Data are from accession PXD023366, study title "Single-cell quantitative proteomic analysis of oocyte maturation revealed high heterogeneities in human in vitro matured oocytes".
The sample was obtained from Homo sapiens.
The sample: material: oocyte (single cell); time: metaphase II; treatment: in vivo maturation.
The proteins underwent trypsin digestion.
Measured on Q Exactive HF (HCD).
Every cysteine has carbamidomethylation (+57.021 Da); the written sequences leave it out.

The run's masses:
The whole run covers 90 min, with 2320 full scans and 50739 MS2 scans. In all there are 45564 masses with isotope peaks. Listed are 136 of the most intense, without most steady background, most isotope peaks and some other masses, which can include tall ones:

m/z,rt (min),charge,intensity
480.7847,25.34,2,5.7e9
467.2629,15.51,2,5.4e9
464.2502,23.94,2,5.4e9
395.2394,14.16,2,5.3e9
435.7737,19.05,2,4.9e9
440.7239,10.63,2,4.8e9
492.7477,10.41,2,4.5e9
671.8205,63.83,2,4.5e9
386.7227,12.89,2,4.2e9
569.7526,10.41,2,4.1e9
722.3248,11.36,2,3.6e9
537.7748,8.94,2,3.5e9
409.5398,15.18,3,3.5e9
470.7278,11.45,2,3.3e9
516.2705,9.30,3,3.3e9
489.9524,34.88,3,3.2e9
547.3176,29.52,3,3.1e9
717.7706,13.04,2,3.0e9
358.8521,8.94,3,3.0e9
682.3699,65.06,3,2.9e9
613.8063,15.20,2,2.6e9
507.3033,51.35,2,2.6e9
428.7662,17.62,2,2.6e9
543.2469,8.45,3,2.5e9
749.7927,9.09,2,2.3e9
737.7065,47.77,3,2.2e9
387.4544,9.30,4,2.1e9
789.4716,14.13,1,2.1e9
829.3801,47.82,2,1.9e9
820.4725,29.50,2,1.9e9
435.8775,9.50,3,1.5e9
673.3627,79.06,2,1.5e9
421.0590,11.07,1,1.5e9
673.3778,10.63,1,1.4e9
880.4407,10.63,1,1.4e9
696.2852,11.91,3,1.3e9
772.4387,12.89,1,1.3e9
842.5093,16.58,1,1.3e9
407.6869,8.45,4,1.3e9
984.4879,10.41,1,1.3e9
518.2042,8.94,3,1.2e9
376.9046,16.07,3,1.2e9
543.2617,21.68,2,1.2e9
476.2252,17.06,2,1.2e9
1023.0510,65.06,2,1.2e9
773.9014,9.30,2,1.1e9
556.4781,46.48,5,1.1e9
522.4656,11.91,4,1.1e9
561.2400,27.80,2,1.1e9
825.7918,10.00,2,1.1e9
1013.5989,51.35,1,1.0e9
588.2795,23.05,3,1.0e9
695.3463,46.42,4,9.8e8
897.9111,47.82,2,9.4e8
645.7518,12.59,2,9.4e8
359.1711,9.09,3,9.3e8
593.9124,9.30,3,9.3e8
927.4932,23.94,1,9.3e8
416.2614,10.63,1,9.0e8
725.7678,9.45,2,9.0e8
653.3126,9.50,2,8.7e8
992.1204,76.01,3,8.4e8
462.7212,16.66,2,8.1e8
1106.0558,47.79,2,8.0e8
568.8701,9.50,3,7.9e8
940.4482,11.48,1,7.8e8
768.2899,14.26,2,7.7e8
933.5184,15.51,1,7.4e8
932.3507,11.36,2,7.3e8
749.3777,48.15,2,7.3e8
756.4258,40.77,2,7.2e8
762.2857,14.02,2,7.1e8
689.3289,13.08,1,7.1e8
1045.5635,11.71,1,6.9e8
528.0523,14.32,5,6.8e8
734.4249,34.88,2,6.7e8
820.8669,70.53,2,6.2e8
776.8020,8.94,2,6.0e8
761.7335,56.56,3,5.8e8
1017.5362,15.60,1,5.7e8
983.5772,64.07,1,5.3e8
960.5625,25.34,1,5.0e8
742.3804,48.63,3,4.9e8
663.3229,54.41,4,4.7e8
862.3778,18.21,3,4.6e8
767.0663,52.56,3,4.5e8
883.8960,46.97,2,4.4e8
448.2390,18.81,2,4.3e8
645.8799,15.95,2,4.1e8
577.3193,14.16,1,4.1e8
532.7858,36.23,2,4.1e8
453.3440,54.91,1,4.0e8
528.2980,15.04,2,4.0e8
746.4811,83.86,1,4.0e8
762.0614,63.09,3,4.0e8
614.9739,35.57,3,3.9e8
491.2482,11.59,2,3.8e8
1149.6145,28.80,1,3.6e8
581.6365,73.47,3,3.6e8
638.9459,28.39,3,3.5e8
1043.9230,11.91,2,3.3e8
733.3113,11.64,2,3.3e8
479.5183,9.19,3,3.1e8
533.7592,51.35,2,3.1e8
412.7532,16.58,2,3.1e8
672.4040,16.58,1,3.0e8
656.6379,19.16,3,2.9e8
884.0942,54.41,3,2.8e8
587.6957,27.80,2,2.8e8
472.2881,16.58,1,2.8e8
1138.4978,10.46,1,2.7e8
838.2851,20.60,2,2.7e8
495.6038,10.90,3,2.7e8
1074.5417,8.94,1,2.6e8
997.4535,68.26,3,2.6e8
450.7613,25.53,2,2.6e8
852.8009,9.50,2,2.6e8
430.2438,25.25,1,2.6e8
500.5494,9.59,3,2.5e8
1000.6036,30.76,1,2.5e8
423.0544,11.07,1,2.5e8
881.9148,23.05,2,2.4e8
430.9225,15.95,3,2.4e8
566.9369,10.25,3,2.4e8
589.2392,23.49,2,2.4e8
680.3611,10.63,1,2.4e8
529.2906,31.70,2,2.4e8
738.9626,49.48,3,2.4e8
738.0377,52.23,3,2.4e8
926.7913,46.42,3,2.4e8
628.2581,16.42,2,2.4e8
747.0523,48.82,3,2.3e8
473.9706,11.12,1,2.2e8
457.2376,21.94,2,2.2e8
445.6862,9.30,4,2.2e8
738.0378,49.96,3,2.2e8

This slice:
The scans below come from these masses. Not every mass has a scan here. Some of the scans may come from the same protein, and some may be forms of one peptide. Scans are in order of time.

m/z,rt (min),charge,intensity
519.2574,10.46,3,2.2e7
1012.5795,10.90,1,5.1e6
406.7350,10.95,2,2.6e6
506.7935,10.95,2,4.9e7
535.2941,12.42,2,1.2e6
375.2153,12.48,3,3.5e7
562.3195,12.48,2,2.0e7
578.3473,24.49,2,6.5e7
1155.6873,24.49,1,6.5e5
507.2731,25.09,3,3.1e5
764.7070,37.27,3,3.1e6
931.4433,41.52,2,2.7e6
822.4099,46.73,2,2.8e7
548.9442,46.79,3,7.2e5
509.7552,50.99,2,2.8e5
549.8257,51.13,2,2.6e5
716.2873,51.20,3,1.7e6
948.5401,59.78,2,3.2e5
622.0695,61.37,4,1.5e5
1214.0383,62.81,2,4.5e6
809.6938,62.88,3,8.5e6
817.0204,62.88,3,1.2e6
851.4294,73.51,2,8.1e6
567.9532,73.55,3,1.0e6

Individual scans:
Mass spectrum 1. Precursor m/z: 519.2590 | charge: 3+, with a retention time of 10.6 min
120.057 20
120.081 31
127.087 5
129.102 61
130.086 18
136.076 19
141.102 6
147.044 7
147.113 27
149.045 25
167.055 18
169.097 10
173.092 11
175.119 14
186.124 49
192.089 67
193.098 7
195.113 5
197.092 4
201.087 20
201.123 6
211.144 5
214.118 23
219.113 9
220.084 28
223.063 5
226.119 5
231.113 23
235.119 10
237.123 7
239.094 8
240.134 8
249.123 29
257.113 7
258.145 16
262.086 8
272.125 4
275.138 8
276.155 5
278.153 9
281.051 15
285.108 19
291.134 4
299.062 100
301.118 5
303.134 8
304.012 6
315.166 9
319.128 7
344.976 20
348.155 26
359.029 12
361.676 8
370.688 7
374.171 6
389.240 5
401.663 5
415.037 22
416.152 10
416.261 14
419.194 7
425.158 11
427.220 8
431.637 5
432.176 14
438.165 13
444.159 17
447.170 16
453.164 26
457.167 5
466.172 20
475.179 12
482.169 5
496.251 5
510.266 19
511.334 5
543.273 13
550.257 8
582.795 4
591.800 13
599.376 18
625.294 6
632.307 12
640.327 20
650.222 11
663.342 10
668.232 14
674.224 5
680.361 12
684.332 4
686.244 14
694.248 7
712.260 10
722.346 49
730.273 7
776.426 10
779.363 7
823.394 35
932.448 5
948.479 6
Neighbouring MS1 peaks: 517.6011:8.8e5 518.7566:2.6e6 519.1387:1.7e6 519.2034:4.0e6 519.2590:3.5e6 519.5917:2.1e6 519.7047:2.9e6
Interpreted peaks:
120.08 → Imm-F
129.10 → y1-H2O+
130.09 → y1-NH3+
147.11 → y1+
249.12 → a2+
278.15 → y2+
374.17 → b3+
427.22 → y11+++
543.27 → y9++
582.80 → y10-H2O++
591.80 → y10++
632.31 → y5+
640.33 → y11++
948.48 → y8+
Best candidate: EFPPHSTKPQEMK 90%

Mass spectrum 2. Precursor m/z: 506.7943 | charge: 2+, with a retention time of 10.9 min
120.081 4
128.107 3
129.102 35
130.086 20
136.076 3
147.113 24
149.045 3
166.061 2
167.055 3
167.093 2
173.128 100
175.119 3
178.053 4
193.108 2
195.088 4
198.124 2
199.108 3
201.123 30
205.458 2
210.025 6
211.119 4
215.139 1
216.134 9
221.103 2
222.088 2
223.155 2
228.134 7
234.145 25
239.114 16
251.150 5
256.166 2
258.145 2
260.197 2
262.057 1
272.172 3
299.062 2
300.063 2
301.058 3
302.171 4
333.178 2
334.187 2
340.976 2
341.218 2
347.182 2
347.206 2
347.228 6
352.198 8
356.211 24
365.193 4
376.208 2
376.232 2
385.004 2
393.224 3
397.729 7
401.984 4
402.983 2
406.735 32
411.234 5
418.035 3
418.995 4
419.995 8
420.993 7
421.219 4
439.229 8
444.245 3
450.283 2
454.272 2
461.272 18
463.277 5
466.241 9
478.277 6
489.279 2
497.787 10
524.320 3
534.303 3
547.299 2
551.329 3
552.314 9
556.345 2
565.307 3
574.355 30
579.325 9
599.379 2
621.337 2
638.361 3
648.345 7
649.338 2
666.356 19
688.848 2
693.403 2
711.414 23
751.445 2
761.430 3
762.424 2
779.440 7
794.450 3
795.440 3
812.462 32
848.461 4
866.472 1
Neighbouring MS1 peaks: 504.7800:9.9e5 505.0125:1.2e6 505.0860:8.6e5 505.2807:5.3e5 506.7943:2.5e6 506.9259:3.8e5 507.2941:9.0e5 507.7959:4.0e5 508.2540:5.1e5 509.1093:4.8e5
Interpreted peaks:
129.10 → y1-H2O+
130.09 → y1-NH3+
147.11 → y1+
173.13 → a2+
201.12 → b2+
211.12 → int. TH-CO
215.14 → int. LT
216.13 → y2-H2O+
221.10 → int. TH-H2O
223.16 → int. HL-CO
228.13 → int. LN
234.15 → y2+
239.11 → int. TH
251.15 → int. HL
302.17 → b3+
334.19 → int. LTH-H2O
341.22 → int. LNL
347.21 → y6-H2O++
347.23 → y3+
352.20 → int. LTH
356.21 → y6++
365.19 → int. HLN
397.73 → y7-H2O++
406.74 → y7++
411.23 → a4+
421.22 → b4-H2O+
439.23 → b4+
444.25 → y4-NH3+
454.27 → y8-H2O++
461.27 → y4+
463.28 → y8++
466.24 → int. THLN
478.28 → int. HLNL
497.79 → precursor-H2O++
524.32 → a5+
534.30 → b5-H2O+
552.31 → b5+
556.35 → y5-H2O+
574.36 → y5+
638.36 → a6+
648.35 → b6-H2O+
666.36 → b6+
693.40 → y6-H2O+
711.41 → y6+
751.45 → a7+
761.43 → b7-H2O+
779.44 → b7+
794.45 → y7-H2O+
795.44 → y7-NH3+
812.46 → y7+
848.46 → b8-H2O+
866.47 → b8+
Best candidate: SLTHLNLSK 99%

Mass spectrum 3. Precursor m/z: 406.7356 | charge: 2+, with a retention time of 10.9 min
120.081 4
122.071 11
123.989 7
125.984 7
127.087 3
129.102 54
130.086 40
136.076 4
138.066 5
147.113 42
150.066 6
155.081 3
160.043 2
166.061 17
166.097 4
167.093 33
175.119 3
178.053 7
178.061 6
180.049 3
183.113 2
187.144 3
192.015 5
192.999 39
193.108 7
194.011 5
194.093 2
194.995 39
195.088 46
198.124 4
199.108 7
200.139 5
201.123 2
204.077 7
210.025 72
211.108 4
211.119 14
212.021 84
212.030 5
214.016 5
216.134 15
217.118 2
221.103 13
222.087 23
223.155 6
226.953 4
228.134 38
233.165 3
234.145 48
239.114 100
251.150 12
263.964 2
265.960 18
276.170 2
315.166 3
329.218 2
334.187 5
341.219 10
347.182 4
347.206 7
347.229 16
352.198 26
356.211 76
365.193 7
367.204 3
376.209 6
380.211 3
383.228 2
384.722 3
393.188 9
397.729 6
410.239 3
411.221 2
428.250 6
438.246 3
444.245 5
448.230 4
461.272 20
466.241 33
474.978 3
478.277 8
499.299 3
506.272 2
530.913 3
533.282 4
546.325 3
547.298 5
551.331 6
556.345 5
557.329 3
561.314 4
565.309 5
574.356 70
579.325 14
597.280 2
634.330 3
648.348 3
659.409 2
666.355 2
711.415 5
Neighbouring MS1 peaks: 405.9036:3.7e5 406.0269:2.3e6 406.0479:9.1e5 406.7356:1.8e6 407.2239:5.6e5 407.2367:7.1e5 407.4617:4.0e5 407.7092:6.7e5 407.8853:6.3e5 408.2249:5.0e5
Against scan 2, this peptide measures about 200.12 Da lighter. The two peak together, so the shorter may have broken off the longer in the ion source. The peaks in common include that scan's y1+, y2+, y3+, y4+, y5+, y6+ and y6++. Moved by the same mass: scan 2's b4+ to 239.11 (b2+ here), b5+ to 352.20 (b3+ here), b6+ to 466.24 (b4+ here), b7+ to 579.33 (b5+ here), b8+ to 666.36 (b6+ here).
Interpreted peaks:
129.10 → y1-H2O+
130.09 → y1-NH3+
147.11 → y1+
183.11 → int. LS-H2O
200.14 → int. LN-CO
201.12 → int. LS
211.12 → a2+
216.13 → y2-H2O+
217.12 → y2-NH3+
221.10 → b2-H2O+
223.16 → int. HL-CO
228.13 → int. LN
234.15 → y2+
239.11 → b2+
251.15 → int. HL
315.17 → int. NLS
329.22 → y3-H2O+
334.19 → b3-H2O+
341.22 → int. LNL
347.21 → y6-H2O++
347.23 → y3+
352.20 → b3+
356.21 → y6++
365.19 → int. HLN
397.73 → precursor-H2O++
428.25 → int. LNLS
438.25 → a4+
444.25 → y4-NH3+
448.23 → b4-H2O+
461.27 → y4+
466.24 → b4+
478.28 → int. HLNL
551.33 → a5+
556.35 → y5-H2O+
557.33 → y5-NH3+
561.31 → b5-H2O+
574.36 → y5+
579.33 → b5+
648.35 → b6-H2O+
666.36 → b6+
711.42 → y6+
Best candidate: THLNLSK 99%

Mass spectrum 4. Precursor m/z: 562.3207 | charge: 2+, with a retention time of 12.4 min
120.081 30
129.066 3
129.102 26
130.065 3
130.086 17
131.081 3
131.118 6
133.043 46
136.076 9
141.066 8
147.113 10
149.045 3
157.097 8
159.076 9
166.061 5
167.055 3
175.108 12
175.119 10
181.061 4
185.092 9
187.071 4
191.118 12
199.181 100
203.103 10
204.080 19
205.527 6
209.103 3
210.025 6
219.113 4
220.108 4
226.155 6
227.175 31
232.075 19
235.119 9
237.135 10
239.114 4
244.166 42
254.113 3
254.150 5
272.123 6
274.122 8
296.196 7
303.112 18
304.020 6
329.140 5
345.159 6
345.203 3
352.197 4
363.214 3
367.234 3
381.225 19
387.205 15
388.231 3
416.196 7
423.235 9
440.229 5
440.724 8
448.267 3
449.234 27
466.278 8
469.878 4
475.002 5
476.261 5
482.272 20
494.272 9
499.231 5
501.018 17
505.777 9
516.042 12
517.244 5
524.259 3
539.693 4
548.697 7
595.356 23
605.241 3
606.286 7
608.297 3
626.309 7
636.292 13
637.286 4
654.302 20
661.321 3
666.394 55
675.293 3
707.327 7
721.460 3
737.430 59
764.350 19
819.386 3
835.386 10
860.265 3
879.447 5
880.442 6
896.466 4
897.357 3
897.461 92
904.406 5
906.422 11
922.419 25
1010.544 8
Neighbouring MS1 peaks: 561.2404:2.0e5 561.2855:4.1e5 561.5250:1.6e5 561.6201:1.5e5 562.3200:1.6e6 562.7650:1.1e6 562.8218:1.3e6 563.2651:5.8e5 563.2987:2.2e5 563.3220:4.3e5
Interpreted peaks:
129.10 → y1-H2O+
130.09 → y1-NH3+
133.04 → Imm-C(cam)
147.11 → y1+
199.18 → a2+
204.08 → int. CA-CO
226.16 → y2-H2O+
227.18 → b2+
232.08 → int. CA
235.12 → int. HP
239.11 → int. TH
244.17 → y2+
274.12 → int. LC
303.11 → int. CAA
345.16 → int. LCA
352.20 → int. LTH
363.21 → y3-H2O+
381.23 → y3+
387.21 → b3+
416.20 → int. LCAA
423.24 → int. ALTH
440.23 → b4-H2O+
440.72 → y8-NH3++
449.23 → y8++
482.27 → y4+
505.78 → y9++
595.36 → y5+
666.39 → y6+
737.43 → y7+
879.45 → y8-H2O+
880.44 → y8-NH3+
897.46 → y8+
1010.54 → y9+
Best candidate: LLCAALTHPK 99%

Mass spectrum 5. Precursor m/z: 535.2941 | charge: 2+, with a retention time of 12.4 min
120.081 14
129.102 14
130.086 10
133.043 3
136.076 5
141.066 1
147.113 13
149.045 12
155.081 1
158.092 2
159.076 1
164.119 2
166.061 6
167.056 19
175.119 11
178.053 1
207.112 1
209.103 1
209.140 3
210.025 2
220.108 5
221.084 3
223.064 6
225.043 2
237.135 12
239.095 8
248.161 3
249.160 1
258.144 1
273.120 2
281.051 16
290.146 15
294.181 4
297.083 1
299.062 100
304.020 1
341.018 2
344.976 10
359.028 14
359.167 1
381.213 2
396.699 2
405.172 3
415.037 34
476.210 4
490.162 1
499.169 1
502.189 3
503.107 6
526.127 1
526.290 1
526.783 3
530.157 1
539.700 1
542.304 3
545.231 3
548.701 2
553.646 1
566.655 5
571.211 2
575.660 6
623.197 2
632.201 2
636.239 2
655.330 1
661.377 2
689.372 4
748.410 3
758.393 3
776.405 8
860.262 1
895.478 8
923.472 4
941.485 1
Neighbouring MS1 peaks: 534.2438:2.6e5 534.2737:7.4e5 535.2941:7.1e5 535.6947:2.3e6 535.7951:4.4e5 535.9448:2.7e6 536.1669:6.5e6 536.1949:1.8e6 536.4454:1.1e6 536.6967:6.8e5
Interpreted peaks:
120.08 → Imm-F
129.10 → y1-H2O+
130.09 → y1-NH3+
147.11 → y1+
294.18 → y2+
381.21 → y3+
526.29 → precursor-H2O++
526.78 → precursor-NH3++
542.30 → b5+
661.38 → a6+
689.37 → b6+
748.41 → a7+
758.39 → b7-H2O+
776.41 → b7+
895.48 → a8+
923.47 → b8+
Best candidate: RIQSGFSFK 98%

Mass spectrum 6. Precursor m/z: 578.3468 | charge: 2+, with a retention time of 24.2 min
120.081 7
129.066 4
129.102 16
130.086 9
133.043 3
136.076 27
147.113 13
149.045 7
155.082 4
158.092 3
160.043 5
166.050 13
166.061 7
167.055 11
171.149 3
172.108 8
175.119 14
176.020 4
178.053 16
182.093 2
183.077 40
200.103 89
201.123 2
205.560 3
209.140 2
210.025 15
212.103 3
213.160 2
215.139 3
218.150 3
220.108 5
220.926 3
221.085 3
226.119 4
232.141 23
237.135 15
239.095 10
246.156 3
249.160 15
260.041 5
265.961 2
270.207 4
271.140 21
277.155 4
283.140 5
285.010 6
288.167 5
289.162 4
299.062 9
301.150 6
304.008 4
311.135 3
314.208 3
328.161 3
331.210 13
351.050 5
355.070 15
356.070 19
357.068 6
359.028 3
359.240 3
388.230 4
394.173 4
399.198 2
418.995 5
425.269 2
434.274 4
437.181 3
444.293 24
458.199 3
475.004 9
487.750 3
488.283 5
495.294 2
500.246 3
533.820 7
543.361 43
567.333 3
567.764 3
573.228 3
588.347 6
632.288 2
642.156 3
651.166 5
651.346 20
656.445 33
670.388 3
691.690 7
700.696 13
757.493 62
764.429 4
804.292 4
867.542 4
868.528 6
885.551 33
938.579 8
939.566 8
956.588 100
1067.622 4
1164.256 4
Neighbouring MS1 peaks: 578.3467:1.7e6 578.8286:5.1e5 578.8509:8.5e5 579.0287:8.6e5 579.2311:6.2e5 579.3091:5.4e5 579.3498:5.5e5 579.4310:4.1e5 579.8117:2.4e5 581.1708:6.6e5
Interpreted peaks:
158.09 → y1-NH3+
172.11 → a2+
175.12 → y1+
182.09 → b2-H2O+
183.08 → b2-NH3+
200.10 → b2+
213.16 → int. IV
215.14 → int. TI
232.14 → y2+
271.14 → b3+
283.14 → int. AQT-H2O
301.15 → int. AQT
314.21 → int. TIV
328.16 → int. QAQ
331.21 → y3+
399.20 → b4+
434.27 → y8-H2O++
444.29 → y4+
500.25 → b5+
533.82 → y10-H2O++
543.36 → y5+
656.45 → y6+
757.49 → y7+
867.54 → y8-H2O+
868.53 → y8-NH3+
885.55 → y8+
938.58 → y9-H2O+
939.57 → y9-NH3+
956.59 → y9+
1067.62 → y10-NH3+
Best candidate: AQAQTIVLVGR 99%

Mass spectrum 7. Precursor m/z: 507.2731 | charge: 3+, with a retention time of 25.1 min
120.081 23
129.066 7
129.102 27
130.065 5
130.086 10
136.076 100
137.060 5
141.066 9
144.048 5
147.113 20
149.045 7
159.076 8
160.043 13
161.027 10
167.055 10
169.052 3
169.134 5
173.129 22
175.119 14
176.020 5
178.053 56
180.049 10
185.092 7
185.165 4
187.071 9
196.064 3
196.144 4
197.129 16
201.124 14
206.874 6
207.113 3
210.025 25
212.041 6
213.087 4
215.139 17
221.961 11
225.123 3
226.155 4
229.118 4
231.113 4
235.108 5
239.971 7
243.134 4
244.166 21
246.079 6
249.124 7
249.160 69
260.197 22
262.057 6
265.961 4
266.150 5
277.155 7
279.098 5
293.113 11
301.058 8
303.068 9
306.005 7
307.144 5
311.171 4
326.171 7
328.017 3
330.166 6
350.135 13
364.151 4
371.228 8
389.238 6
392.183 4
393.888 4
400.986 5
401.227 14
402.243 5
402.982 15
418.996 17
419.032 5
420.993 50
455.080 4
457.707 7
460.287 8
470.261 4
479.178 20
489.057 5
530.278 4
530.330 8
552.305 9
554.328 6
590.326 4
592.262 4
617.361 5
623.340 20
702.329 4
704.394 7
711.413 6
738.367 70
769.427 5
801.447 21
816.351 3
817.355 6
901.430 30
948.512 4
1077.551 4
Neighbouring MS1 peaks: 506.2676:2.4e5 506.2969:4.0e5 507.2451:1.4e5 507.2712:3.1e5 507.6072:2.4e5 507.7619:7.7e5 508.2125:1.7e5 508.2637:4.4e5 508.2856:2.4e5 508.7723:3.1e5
Interpreted peaks:
120.08 → Imm-F
129.10 → y1-H2O+
130.09 → y1-NH3+
147.11 → y1+
215.14 → a2+
225.12 → b2-H2O+
243.13 → b2+
326.17 → b3-H2O+
401.23 → y8++
530.28 → y10-H2O++
530.33 → y5+
617.36 → y6+
704.39 → y7+
801.45 → y8+
948.51 → y9+
1077.55 → y10+
Best candidate: EITVEFPSSPGTKK 90%
Further peaks fit a co-eluting peptide: LYDAYELK (2+), giving y2+ 260.20, b2+ 277.16, y3+ 389.24, b3+ 392.18, y4+ 552.31, y5+ 623.34, y6+ 738.37, y7+ 901.43

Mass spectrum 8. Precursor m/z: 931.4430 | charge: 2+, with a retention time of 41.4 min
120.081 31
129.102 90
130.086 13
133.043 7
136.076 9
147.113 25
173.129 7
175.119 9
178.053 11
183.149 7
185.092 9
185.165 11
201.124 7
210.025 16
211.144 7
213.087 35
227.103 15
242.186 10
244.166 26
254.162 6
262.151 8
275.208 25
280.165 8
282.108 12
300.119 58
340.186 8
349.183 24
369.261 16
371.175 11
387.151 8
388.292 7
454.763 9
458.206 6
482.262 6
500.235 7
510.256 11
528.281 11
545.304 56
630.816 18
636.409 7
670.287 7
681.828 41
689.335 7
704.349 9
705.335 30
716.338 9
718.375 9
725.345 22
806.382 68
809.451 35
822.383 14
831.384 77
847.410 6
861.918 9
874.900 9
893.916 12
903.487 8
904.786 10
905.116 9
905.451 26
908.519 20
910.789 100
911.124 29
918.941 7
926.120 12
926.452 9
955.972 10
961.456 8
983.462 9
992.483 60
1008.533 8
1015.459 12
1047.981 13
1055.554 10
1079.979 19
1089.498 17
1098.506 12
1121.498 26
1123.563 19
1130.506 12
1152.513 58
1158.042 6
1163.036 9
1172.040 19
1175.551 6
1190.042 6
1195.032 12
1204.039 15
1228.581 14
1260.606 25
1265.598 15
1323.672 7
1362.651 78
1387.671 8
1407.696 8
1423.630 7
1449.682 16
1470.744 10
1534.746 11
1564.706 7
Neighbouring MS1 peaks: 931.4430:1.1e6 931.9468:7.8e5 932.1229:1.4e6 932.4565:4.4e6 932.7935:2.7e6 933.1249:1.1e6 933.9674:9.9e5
Interpreted peaks:
133.04 → Imm-C(cam)
173.13 → a2+
175.12 → y1+
201.12 → b2+
262.15 → y2+
280.17 → b3-H2O+
282.11 → int. SPD-H2O
300.12 → int. SPD
349.18 → y3+
371.18 → int. PLC
387.15 → int. SPDS
458.21 → int. SPLC
500.24 → b5+
510.26 → int. PDSPL
528.28 → y5-NH3+
545.30 → y5+
670.29 → int. PDSPLC
681.83 → y12++
705.34 → y6+
716.34 → y13-H2O++
725.35 → y13++
806.38 → y7+
822.38 → y15-H2O++
831.38 → y15++
874.90 → y16++
905.45 → y8+
992.48 → y9+
1152.51 → y10+
1265.60 → y11+
1362.65 → y12+
1449.68 → y13+
1564.71 → y14+
Best candidate: LSPDSPLCSVTCPVSSR 99%

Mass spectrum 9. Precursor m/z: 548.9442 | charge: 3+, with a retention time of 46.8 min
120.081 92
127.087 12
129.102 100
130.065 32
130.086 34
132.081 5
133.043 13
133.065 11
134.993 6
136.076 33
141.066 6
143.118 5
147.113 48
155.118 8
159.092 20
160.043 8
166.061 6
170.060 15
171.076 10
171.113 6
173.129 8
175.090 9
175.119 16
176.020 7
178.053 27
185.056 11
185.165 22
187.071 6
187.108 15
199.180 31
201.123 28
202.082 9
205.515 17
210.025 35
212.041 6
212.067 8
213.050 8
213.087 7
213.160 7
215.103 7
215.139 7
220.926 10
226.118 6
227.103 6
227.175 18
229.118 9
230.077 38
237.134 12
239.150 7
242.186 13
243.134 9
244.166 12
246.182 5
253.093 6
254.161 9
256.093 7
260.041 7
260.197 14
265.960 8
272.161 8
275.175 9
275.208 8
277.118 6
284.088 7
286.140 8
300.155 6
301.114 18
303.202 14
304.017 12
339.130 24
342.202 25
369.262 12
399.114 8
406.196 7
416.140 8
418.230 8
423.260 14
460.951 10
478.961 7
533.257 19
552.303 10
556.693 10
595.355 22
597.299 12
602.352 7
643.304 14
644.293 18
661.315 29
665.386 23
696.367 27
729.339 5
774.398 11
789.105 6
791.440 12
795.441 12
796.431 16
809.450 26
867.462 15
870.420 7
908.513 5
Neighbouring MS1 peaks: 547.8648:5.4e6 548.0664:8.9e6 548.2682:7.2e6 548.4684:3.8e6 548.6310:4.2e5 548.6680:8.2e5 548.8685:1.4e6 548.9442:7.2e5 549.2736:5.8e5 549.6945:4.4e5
Interpreted peaks:
129.10 → y1-H2O+
130.09 → y1-NH3+
147.11 → y1+
199.18 → a2+
227.18 → b2+
246.18 → y2+
303.20 → y3+
342.20 → b3+
418.23 → y4+
533.26 → y5+
643.30 → y6-H2O+
644.29 → y6-NH3+
661.32 → y6+
774.40 → y7+
870.42 → b8+
Best candidate: ILDLGENDLQDDGVK with an M+1 precursor 99%

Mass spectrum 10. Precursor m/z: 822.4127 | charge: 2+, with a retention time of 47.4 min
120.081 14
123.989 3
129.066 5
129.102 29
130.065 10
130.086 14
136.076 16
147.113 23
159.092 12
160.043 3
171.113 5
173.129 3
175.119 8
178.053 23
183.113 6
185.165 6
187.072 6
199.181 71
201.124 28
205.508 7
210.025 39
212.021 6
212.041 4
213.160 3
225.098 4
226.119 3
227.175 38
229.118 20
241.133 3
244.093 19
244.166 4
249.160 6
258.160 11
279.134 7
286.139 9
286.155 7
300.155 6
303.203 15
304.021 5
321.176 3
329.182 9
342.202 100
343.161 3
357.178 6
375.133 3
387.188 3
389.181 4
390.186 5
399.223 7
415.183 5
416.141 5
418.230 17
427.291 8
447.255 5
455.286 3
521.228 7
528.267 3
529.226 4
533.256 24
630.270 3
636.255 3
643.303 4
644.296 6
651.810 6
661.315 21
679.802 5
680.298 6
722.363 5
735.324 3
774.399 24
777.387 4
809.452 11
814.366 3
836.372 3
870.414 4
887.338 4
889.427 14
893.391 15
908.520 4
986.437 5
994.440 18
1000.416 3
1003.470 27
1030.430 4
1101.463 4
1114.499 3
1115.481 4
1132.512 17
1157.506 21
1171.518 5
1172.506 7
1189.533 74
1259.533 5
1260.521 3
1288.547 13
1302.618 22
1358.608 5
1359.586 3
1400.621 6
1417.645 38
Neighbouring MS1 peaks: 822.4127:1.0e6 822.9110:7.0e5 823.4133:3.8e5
Interpreted peaks:
129.10 → y1-H2O+
130.09 → y1-NH3+
147.11 → y1+
171.11 → int. LG
187.07 → int. GE
199.18 → a2+
201.12 → int. LD-CO
227.18 → b2+
229.12 → int. LD
244.09 → int. EN
286.14 → int. DLG
300.16 → int. LGE
303.20 → y3+
342.20 → b3+
343.16 → int. NDL
357.18 → int. DLQ
399.22 → int. LDLG
415.18 → int. DLGE
416.14 → int. GEND
418.23 → y4+
427.29 → a4+
455.29 → b4+
533.26 → y5+
643.30 → y6-H2O+
651.81 → y12++
661.32 → y6+
774.40 → y7+
870.41 → b8+
889.43 → y8+
986.44 → y9-NH3+
1003.47 → y9+
1114.50 → y10-H2O+
1115.48 → y10-NH3+
1132.51 → y10+
1171.52 → y11-H2O+
1172.51 → y11-NH3+
1189.53 → y11+
1302.62 → y12+
1400.62 → y13-NH3+
1417.65 → y13+
Best candidate: ILDLGENDLQDDGVK 99%

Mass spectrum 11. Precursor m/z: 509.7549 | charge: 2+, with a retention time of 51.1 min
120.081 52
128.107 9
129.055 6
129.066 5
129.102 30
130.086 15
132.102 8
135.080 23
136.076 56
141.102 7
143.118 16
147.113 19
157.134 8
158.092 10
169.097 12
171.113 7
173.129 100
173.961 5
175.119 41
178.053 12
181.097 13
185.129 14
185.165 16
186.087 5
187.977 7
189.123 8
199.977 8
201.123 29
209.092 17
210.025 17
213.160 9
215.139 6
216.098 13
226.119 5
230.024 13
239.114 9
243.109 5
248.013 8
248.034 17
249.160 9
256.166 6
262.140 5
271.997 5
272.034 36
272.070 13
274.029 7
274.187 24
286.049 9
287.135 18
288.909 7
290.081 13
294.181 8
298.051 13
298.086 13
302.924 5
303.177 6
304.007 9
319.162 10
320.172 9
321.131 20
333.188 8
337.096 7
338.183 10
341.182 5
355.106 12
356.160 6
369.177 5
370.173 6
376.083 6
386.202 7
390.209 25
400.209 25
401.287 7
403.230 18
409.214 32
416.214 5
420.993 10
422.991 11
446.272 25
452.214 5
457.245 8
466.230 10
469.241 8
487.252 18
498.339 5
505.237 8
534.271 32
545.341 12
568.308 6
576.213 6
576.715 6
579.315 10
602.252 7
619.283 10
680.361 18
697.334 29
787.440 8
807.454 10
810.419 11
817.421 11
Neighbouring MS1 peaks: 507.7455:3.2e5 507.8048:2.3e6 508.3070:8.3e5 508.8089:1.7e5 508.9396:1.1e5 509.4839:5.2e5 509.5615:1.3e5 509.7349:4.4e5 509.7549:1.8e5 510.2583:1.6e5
Interpreted peaks:
136.08 → Imm-Y
158.09 → y1-NH3+
175.12 → y1+
181.10 → a2+
209.09 → b2+
274.19 → y2+
294.18 → a3+
386.20 → y3-NH3+
403.23 → y3+
534.27 → y4+
697.33 → y5+
810.42 → y6+
Best candidate: (pyro)-QPIYMEVR 99%
Further peaks fit a co-eluting peptide: SLHTLFGDK (2+), giving y1+ 147.11, b2+ 201.12, y2+ 262.14, y3+ 319.16, b3+ 338.18, y4+ 466.23, y5+ 579.32, y6+ 680.36, y7+ 817.42

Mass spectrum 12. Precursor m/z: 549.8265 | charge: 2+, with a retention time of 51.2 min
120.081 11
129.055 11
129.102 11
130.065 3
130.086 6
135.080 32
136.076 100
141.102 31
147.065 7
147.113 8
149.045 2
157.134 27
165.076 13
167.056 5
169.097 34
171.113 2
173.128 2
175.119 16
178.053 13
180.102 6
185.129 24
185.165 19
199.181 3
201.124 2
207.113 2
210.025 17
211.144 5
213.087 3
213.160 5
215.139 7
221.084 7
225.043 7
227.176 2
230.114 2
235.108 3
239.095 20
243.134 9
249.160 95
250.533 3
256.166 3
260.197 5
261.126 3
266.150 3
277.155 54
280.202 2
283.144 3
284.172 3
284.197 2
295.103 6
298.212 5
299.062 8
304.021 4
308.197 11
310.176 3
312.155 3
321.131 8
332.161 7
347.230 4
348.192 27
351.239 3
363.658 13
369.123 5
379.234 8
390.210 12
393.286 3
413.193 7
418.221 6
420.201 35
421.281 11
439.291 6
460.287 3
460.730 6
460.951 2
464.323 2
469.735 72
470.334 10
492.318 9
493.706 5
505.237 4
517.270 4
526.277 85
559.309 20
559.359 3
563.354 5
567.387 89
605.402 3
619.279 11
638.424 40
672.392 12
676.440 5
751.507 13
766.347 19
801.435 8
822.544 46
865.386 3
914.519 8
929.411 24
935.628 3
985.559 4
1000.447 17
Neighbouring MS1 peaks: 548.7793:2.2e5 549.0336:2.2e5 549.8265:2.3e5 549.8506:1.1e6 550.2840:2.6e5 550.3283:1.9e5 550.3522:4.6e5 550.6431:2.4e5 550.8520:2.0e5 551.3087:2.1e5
Interpreted peaks:
129.10 → y1-H2O+
130.09 → y1-NH3+
147.11 → y1+
157.13 → a2+
185.13 → b2+
280.20 → b3-H2O+
298.21 → b3+
347.23 → y3+
559.31 → y5+
672.39 → y6+
801.44 → y7+
914.52 → y8+
985.56 → y9+
Best candidate: LALELPDVTK 90%
Further peaks fit a co-eluting peptide: YLAIAPPIIK (2+), giving y2+ 260.20, b2+ 277.16, b3+ 348.19, y4+ 470.33, y5+ 567.39, y6+ 638.42, y7+ 751.51, y8+ 822.54, y9+ 935.63

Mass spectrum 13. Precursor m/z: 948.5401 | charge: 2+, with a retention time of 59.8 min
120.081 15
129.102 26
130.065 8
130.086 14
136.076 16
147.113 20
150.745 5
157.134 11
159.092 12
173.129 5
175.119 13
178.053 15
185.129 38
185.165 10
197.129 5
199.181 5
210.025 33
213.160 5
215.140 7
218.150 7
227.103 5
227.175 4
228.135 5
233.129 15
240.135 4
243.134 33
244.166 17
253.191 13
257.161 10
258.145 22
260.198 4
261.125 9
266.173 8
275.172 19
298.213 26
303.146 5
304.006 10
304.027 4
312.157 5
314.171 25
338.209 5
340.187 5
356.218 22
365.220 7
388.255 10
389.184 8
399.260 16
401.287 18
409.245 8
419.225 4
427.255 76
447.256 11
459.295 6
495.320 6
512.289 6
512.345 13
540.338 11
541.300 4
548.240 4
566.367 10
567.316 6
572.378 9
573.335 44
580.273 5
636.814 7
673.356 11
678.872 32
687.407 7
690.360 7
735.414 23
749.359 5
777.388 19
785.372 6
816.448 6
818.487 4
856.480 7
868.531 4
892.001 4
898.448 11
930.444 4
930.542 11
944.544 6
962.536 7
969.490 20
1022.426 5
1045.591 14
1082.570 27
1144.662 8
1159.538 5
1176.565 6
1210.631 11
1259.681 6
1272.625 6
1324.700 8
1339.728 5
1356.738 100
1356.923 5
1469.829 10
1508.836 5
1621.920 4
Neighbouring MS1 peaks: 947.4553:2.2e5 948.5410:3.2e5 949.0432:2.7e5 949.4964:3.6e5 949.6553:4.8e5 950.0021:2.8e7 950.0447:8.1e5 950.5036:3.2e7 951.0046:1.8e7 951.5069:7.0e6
Relative to scan 12, the neutral mass is about 797.43 Da heavier. The peaks in common include that scan's b2+, b3+ and y1+. Moved by the same mass: scan 12's y3+ to 1144.66 (y10+ here), y5+ to 1356.74 (y12+ here), y6+ to 1469.83 (y13+ here).
Interpreted peaks:
129.10 → y1-H2O+
130.09 → y1-NH3+
147.11 → y1+
157.13 → a2+
185.13 → b2+
215.14 → int. LE-CO
243.13 → int. LE
257.16 → y2-H2O+
258.15 → y2-NH3+
275.17 → y2+
298.21 → b3+
312.16 → int. PDV
314.17 → int. ALE
338.21 → int. LEL-H2O
340.19 → int. ELP
356.22 → int. LEL
388.26 → y3+
399.26 → a4+
409.25 → b4-H2O+
427.26 → b4+
459.30 → y4+
512.35 → a5+
540.34 → b5+
541.30 → int. PDVTK
572.38 → y5+
678.87 → y12++
687.41 → y6+
735.41 → y13++
816.45 → y7+
856.48 → y15++
892.00 → y16++
944.54 → y8+
1045.59 → y9+
1144.66 → y10+
1259.68 → y11+
1324.70 → b12+
1356.74 → y12+
1469.83 → y13+
1508.84 → b14+
1621.92 → b15+
Best candidate: LALELPDVTKEDLAIQK 99%

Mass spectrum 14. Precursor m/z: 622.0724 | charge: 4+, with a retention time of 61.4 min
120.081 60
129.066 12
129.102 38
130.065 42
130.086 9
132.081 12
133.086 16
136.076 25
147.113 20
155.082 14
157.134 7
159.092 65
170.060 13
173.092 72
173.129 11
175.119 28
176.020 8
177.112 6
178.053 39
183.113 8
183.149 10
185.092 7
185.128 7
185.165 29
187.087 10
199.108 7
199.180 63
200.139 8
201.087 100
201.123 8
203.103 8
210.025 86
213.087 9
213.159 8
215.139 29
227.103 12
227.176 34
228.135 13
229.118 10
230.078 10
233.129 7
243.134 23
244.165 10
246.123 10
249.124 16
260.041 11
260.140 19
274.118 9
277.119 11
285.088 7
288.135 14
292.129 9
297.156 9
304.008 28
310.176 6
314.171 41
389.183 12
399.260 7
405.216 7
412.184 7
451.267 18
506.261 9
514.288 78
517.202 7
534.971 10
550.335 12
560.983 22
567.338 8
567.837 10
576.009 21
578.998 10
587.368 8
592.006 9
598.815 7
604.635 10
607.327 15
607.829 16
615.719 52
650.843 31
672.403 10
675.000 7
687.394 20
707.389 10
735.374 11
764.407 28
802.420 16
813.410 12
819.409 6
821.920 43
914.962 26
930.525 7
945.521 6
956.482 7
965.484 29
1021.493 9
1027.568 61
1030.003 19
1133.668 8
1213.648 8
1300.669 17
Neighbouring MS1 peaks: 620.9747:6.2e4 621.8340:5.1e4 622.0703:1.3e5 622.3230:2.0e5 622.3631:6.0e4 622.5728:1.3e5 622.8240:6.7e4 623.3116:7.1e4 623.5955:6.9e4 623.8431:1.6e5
Interpreted peaks:
136.08 → Imm-Y
159.09 → Imm-W
173.09 → a2+
173.13 → int. IS-CO
175.12 → y1+
183.11 → int. IS-H2O
199.18 → int. LL-CO
200.14 → int. NI-CO
201.09 → b2+
201.12 → int. IS
215.14 → int. EL-CO
227.18 → int. LL
228.14 → int. NI
230.08 → int. DN
243.13 → int. EL
246.12 → int. SW-CO
260.14 → int. TW-CO
274.12 → int. SW
288.14 → int. TW
314.17 → b3+
405.22 → y9+++
451.27 → y3+
514.29 → y8++
517.20 → int. TWDN
550.34 → y4+
598.82 → y9-NH3++
607.33 → y9++
607.83 → y9++ isotope
650.84 → y10++
687.39 → y5+
707.39 → y11++
764.41 → y12++
802.42 → y6+
813.41 → y13-NH3++
821.92 → y13++
914.96 → y14++
956.48 → y15-H2O++
965.48 → y15++
1021.49 → y16-NH3++
1027.57 → y8+
1030.00 → y16++
1213.65 → y9+
1300.67 → y10+
Best candidate: AELLETWDNISWPKDHVYIR 99%

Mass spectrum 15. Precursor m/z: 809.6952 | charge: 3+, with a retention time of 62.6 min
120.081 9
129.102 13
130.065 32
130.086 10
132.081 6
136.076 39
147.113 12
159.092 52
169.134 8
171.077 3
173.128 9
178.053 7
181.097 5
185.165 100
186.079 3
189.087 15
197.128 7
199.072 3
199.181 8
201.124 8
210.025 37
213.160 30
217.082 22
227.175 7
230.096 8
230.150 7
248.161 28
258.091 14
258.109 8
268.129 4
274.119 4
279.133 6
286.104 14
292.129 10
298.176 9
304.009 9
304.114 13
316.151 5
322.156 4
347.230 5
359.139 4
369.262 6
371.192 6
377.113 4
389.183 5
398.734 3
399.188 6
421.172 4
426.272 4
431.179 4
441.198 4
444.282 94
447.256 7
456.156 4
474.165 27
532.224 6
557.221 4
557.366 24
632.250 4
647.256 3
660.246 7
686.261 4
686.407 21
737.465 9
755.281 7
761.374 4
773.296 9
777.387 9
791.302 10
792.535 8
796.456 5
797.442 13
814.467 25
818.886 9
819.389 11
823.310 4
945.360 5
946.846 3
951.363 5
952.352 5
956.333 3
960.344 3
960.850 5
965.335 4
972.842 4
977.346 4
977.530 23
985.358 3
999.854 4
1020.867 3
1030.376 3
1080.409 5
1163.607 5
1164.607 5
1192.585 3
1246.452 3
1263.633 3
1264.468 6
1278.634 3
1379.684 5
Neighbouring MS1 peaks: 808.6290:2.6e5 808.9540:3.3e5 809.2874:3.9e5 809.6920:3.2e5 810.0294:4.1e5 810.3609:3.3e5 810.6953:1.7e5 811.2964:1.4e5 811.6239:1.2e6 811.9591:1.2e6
Interpreted peaks:
129.10 → y1-H2O+
130.09 → y1-NH3+
136.08 → Imm-Y
147.11 → y1+
159.09 → Imm-W
169.13 → int. PV-CO
173.13 → int. SL-CO
189.09 → a2+
197.13 → int. PV
199.07 → b2-H2O+
201.12 → int. SL
217.08 → b2+
230.10 → int. PC-CO
230.15 → y2-H2O+
248.16 → y2+
258.09 → int. PC
258.11 → int. QE
286.10 → b3-H2O+
292.13 → int. YQ
298.18 → int. PVT
304.11 → b3+
316.15 → int. SLD
347.23 → y3+
359.14 → int. PCT
371.19 → int. QEL
377.11 → int. CTD
398.73 → y7-H2O++
399.19 → b4-H2O+
421.17 → int. YQE
426.27 → y4-H2O+
431.18 → int. SLDD
444.28 → y4+
474.17 → int. PCTD
532.22 → b5+
557.37 → y5+
647.26 → b6+
660.25 → int. PCTDW
686.26 → b7-H2O+
686.41 → y6+
773.30 → b8-H2O+
791.30 → b8+
796.46 → y7-H2O+
797.44 → y7-NH3+
814.47 → y7+
818.89 → y13++
819.39 → y13++ isotope
823.31 → int. PCTDWY
977.53 → y8+
1030.38 → b10-H2O+
1163.61 → y9+
1164.61 → y9+ isotope
1246.45 → b12-H2O+
1264.47 → b12+
1278.63 → y10+
1379.68 → y11+
Best candidate: SESLDDGSPCTDWYQELPVTK 99%

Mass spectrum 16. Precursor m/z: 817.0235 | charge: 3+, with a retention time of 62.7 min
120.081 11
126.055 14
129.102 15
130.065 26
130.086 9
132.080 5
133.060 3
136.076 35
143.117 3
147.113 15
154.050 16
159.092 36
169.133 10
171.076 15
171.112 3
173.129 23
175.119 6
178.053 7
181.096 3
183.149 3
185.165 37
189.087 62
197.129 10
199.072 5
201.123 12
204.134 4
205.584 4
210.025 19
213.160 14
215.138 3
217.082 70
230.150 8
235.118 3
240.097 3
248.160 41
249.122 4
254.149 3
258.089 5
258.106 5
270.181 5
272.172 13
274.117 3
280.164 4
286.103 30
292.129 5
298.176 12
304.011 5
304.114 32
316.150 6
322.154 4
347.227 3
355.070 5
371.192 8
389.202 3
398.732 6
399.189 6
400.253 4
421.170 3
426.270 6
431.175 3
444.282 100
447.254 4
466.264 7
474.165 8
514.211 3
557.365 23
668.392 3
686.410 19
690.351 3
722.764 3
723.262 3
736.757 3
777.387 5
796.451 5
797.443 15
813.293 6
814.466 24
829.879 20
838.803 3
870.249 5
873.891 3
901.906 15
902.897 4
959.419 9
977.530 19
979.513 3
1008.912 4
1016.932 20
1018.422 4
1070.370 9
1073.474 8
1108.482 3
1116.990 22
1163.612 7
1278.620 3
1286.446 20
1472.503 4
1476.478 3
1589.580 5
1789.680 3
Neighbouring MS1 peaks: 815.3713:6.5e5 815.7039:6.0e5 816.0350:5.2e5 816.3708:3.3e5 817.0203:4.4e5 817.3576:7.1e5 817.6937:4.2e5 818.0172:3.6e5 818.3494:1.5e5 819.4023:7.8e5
Relative to scan 15, this peptide measures about 21.98 Da heavier. The peaks in common include scan 15's y2+, y3+, y4+, y5+, y6+, y7+, y8+ and y9+. Moved by the same mass: scan 15's b8+ to 813.29, b12+ to 1286.45.
Interpreted peaks:
129.10 → y1-H2O+
130.09 → y1-NH3+
136.08 → Imm-Y
147.11 → y1+
159.09 → Imm-W
169.13 → int. PV-CO
173.13 → int. SL-CO
189.09 → a2+
197.13 → int. PV
199.07 → b2-H2O+
201.12 → int. SL
217.08 → b2+
230.15 → y2-H2O+
248.16 → y2+
258.09 → int. PC
270.18 → y5-H2O++
280.16 → int. PVT-H2O
286.10 → b3-H2O+
292.13 → int. YQ
298.18 → int. PVT
304.11 → b3+
316.15 → int. SLD
347.23 → y3+
371.19 → int. QEL
398.73 → y7-H2O++
399.19 → b4-H2O+
421.17 → int. YQE
426.27 → y4-H2O+
444.28 → y4+
474.17 → int. PCTD
514.21 → b5-H2O+
557.37 → y5+
668.39 → y6-H2O+
686.41 → y6+
690.35 → y11++
796.45 → y7-H2O+
797.44 → y7-NH3+
813.29 → b8+
814.47 → y7+
959.42 → y16++
977.53 → y8+
1016.93 → y17++
1070.37 → b10+
1073.47 → y18++
1108.48 → y19-NH3++
1116.99 → y19++
1163.61 → y9+
1286.45 → b12+
Best candidate: SESLDDGSPCTDWYQELPVTK with a sodium ion in place of a proton (+21.982 Da) (unlocalised) 90%

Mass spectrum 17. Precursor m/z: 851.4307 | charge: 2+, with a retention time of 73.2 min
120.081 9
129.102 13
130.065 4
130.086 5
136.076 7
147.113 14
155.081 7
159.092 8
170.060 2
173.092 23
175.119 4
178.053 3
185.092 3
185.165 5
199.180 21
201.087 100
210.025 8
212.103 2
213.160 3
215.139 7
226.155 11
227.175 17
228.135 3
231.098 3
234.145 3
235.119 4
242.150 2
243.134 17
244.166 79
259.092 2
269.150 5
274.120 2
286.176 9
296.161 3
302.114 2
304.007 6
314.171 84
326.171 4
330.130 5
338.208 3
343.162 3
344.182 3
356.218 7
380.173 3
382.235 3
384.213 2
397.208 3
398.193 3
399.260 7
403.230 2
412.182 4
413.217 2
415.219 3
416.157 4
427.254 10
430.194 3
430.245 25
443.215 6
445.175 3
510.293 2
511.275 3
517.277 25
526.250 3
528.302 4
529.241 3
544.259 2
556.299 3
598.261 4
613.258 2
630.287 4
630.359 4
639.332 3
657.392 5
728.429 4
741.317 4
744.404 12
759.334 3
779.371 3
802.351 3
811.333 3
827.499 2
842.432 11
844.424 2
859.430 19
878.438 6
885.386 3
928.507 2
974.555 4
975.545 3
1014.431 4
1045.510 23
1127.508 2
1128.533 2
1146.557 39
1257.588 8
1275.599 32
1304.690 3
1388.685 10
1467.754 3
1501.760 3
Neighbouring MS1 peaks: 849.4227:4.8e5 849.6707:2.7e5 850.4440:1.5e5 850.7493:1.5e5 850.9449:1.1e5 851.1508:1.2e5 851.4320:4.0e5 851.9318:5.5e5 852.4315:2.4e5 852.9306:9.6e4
Against scan 14, this peptide measures about 783.41 Da lighter. Shared peaks include scan 14's b2+ and b3+. Moved by the same mass: scan 14's y9+ to 430.25 (y3+ here).
Interpreted peaks:
129.10 → y1-H2O+
130.09 → y1-NH3+
147.11 → y1+
159.09 → Imm-W
173.09 → a2+
199.18 → int. LL-CO
201.09 → b2+
215.14 → int. EL-CO
226.16 → y2-H2O+
227.18 → int. LL
228.14 → int. NI
231.10 → int. ET
243.13 → int. EL
244.17 → y2+
274.12 → int. SW
286.18 → a3+
296.16 → b3-H2O+
302.11 → int. WD
314.17 → b3+
326.17 → int. LET-H2O
338.21 → int. ELL-H2O
343.16 → int. DNI
344.18 → int. LET
356.22 → int. ELL
399.26 → a4+
413.22 → y3-NH3+
416.16 → int. WDN
427.25 → b4+
430.19 → int. DNIS
430.25 → y3+
517.28 → y4+
528.30 → a5+
529.24 → int. WDNI
556.30 → b5+
630.36 → y5+
639.33 → b6-H2O+
744.40 → y6+
859.43 → y7+
1045.51 → y8+
1146.56 → y9+
1257.59 → y10-H2O+
1275.60 → y10+
1388.69 → y11+
1501.76 → y12+
Best candidate: AELLETWDNISWPK 99%

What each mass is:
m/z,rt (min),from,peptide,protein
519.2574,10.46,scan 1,EFPPHSTKPQEMK,NLRP13
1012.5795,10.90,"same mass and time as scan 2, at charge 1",SLTHLNLSK,NLRP13
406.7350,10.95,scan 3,THLNLSK,NLRP13
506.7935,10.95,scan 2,SLTHLNLSK,NLRP13
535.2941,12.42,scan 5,RIQSGFSFK,RMDN3
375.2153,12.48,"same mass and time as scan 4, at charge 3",LLCAALTHPK,NLRP13
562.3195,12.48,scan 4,LLCAALTHPK,NLRP13
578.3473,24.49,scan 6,AQAQTIVLVGR,NLRP13
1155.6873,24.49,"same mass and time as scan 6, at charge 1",AQAQTIVLVGR,NLRP13
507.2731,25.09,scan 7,EITVEFPSSPGTKK,ZP2
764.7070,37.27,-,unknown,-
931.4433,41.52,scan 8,LSPDSPLCSVTCPVSSR,ZP2
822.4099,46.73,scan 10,ILDLGENDLQDDGVK,NLRP13
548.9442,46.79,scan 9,ILDLGENDLQDDGVK with an M+1 precursor,NLRP13
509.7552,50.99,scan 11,(pyro)-QPIYMEVR,ZP2
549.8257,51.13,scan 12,LALELPDVTK,RMDN3
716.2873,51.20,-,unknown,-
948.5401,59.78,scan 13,LALELPDVTKEDLAIQK,RMDN3
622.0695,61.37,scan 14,AELLETWDNISWPKDHVYIR,NLRP13
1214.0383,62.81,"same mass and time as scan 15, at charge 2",SESLDDGSPCTDWYQELPVTK,NLRP13
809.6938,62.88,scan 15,SESLDDGSPCTDWYQELPVTK,NLRP13
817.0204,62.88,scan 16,"SESLDDGSPCTDWYQELPVTK, carrying a sodium ion in place of a proton (+21.982 Da) at an undetermined site",NLRP13
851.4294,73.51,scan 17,AELLETWDNISWPK,NLRP13
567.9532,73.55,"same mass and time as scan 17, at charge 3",AELLETWDNISWPK,NLRP13

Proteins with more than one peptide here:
- Scans 1, 2, 3, 4, 6, 9, 10, 14, 15, 16 and 17: 9 peptides of NACHT, LRR and PYD domains-containing protein 13 (NLRP13, Q86W25). These scans cover residues 186-205, 226-236, 323-343, 555-567, 857-866, 896-904 and 956-970 of its 1043 residues.
- Scans 5, 12 and 13: 3 peptides of Regulator of microtubule dynamics protein 3 (RMDN3, Q96TC7). These scans cover residues 341-349 and 443-459 of its 470 residues.
- Scans 7, 8 and 11: 3 peptides of Zona pellucida sperm-binding protein 2 (ZP2, Q05996). These scans cover residues 59-72, 522-529 and 623-639 of its 745 residues.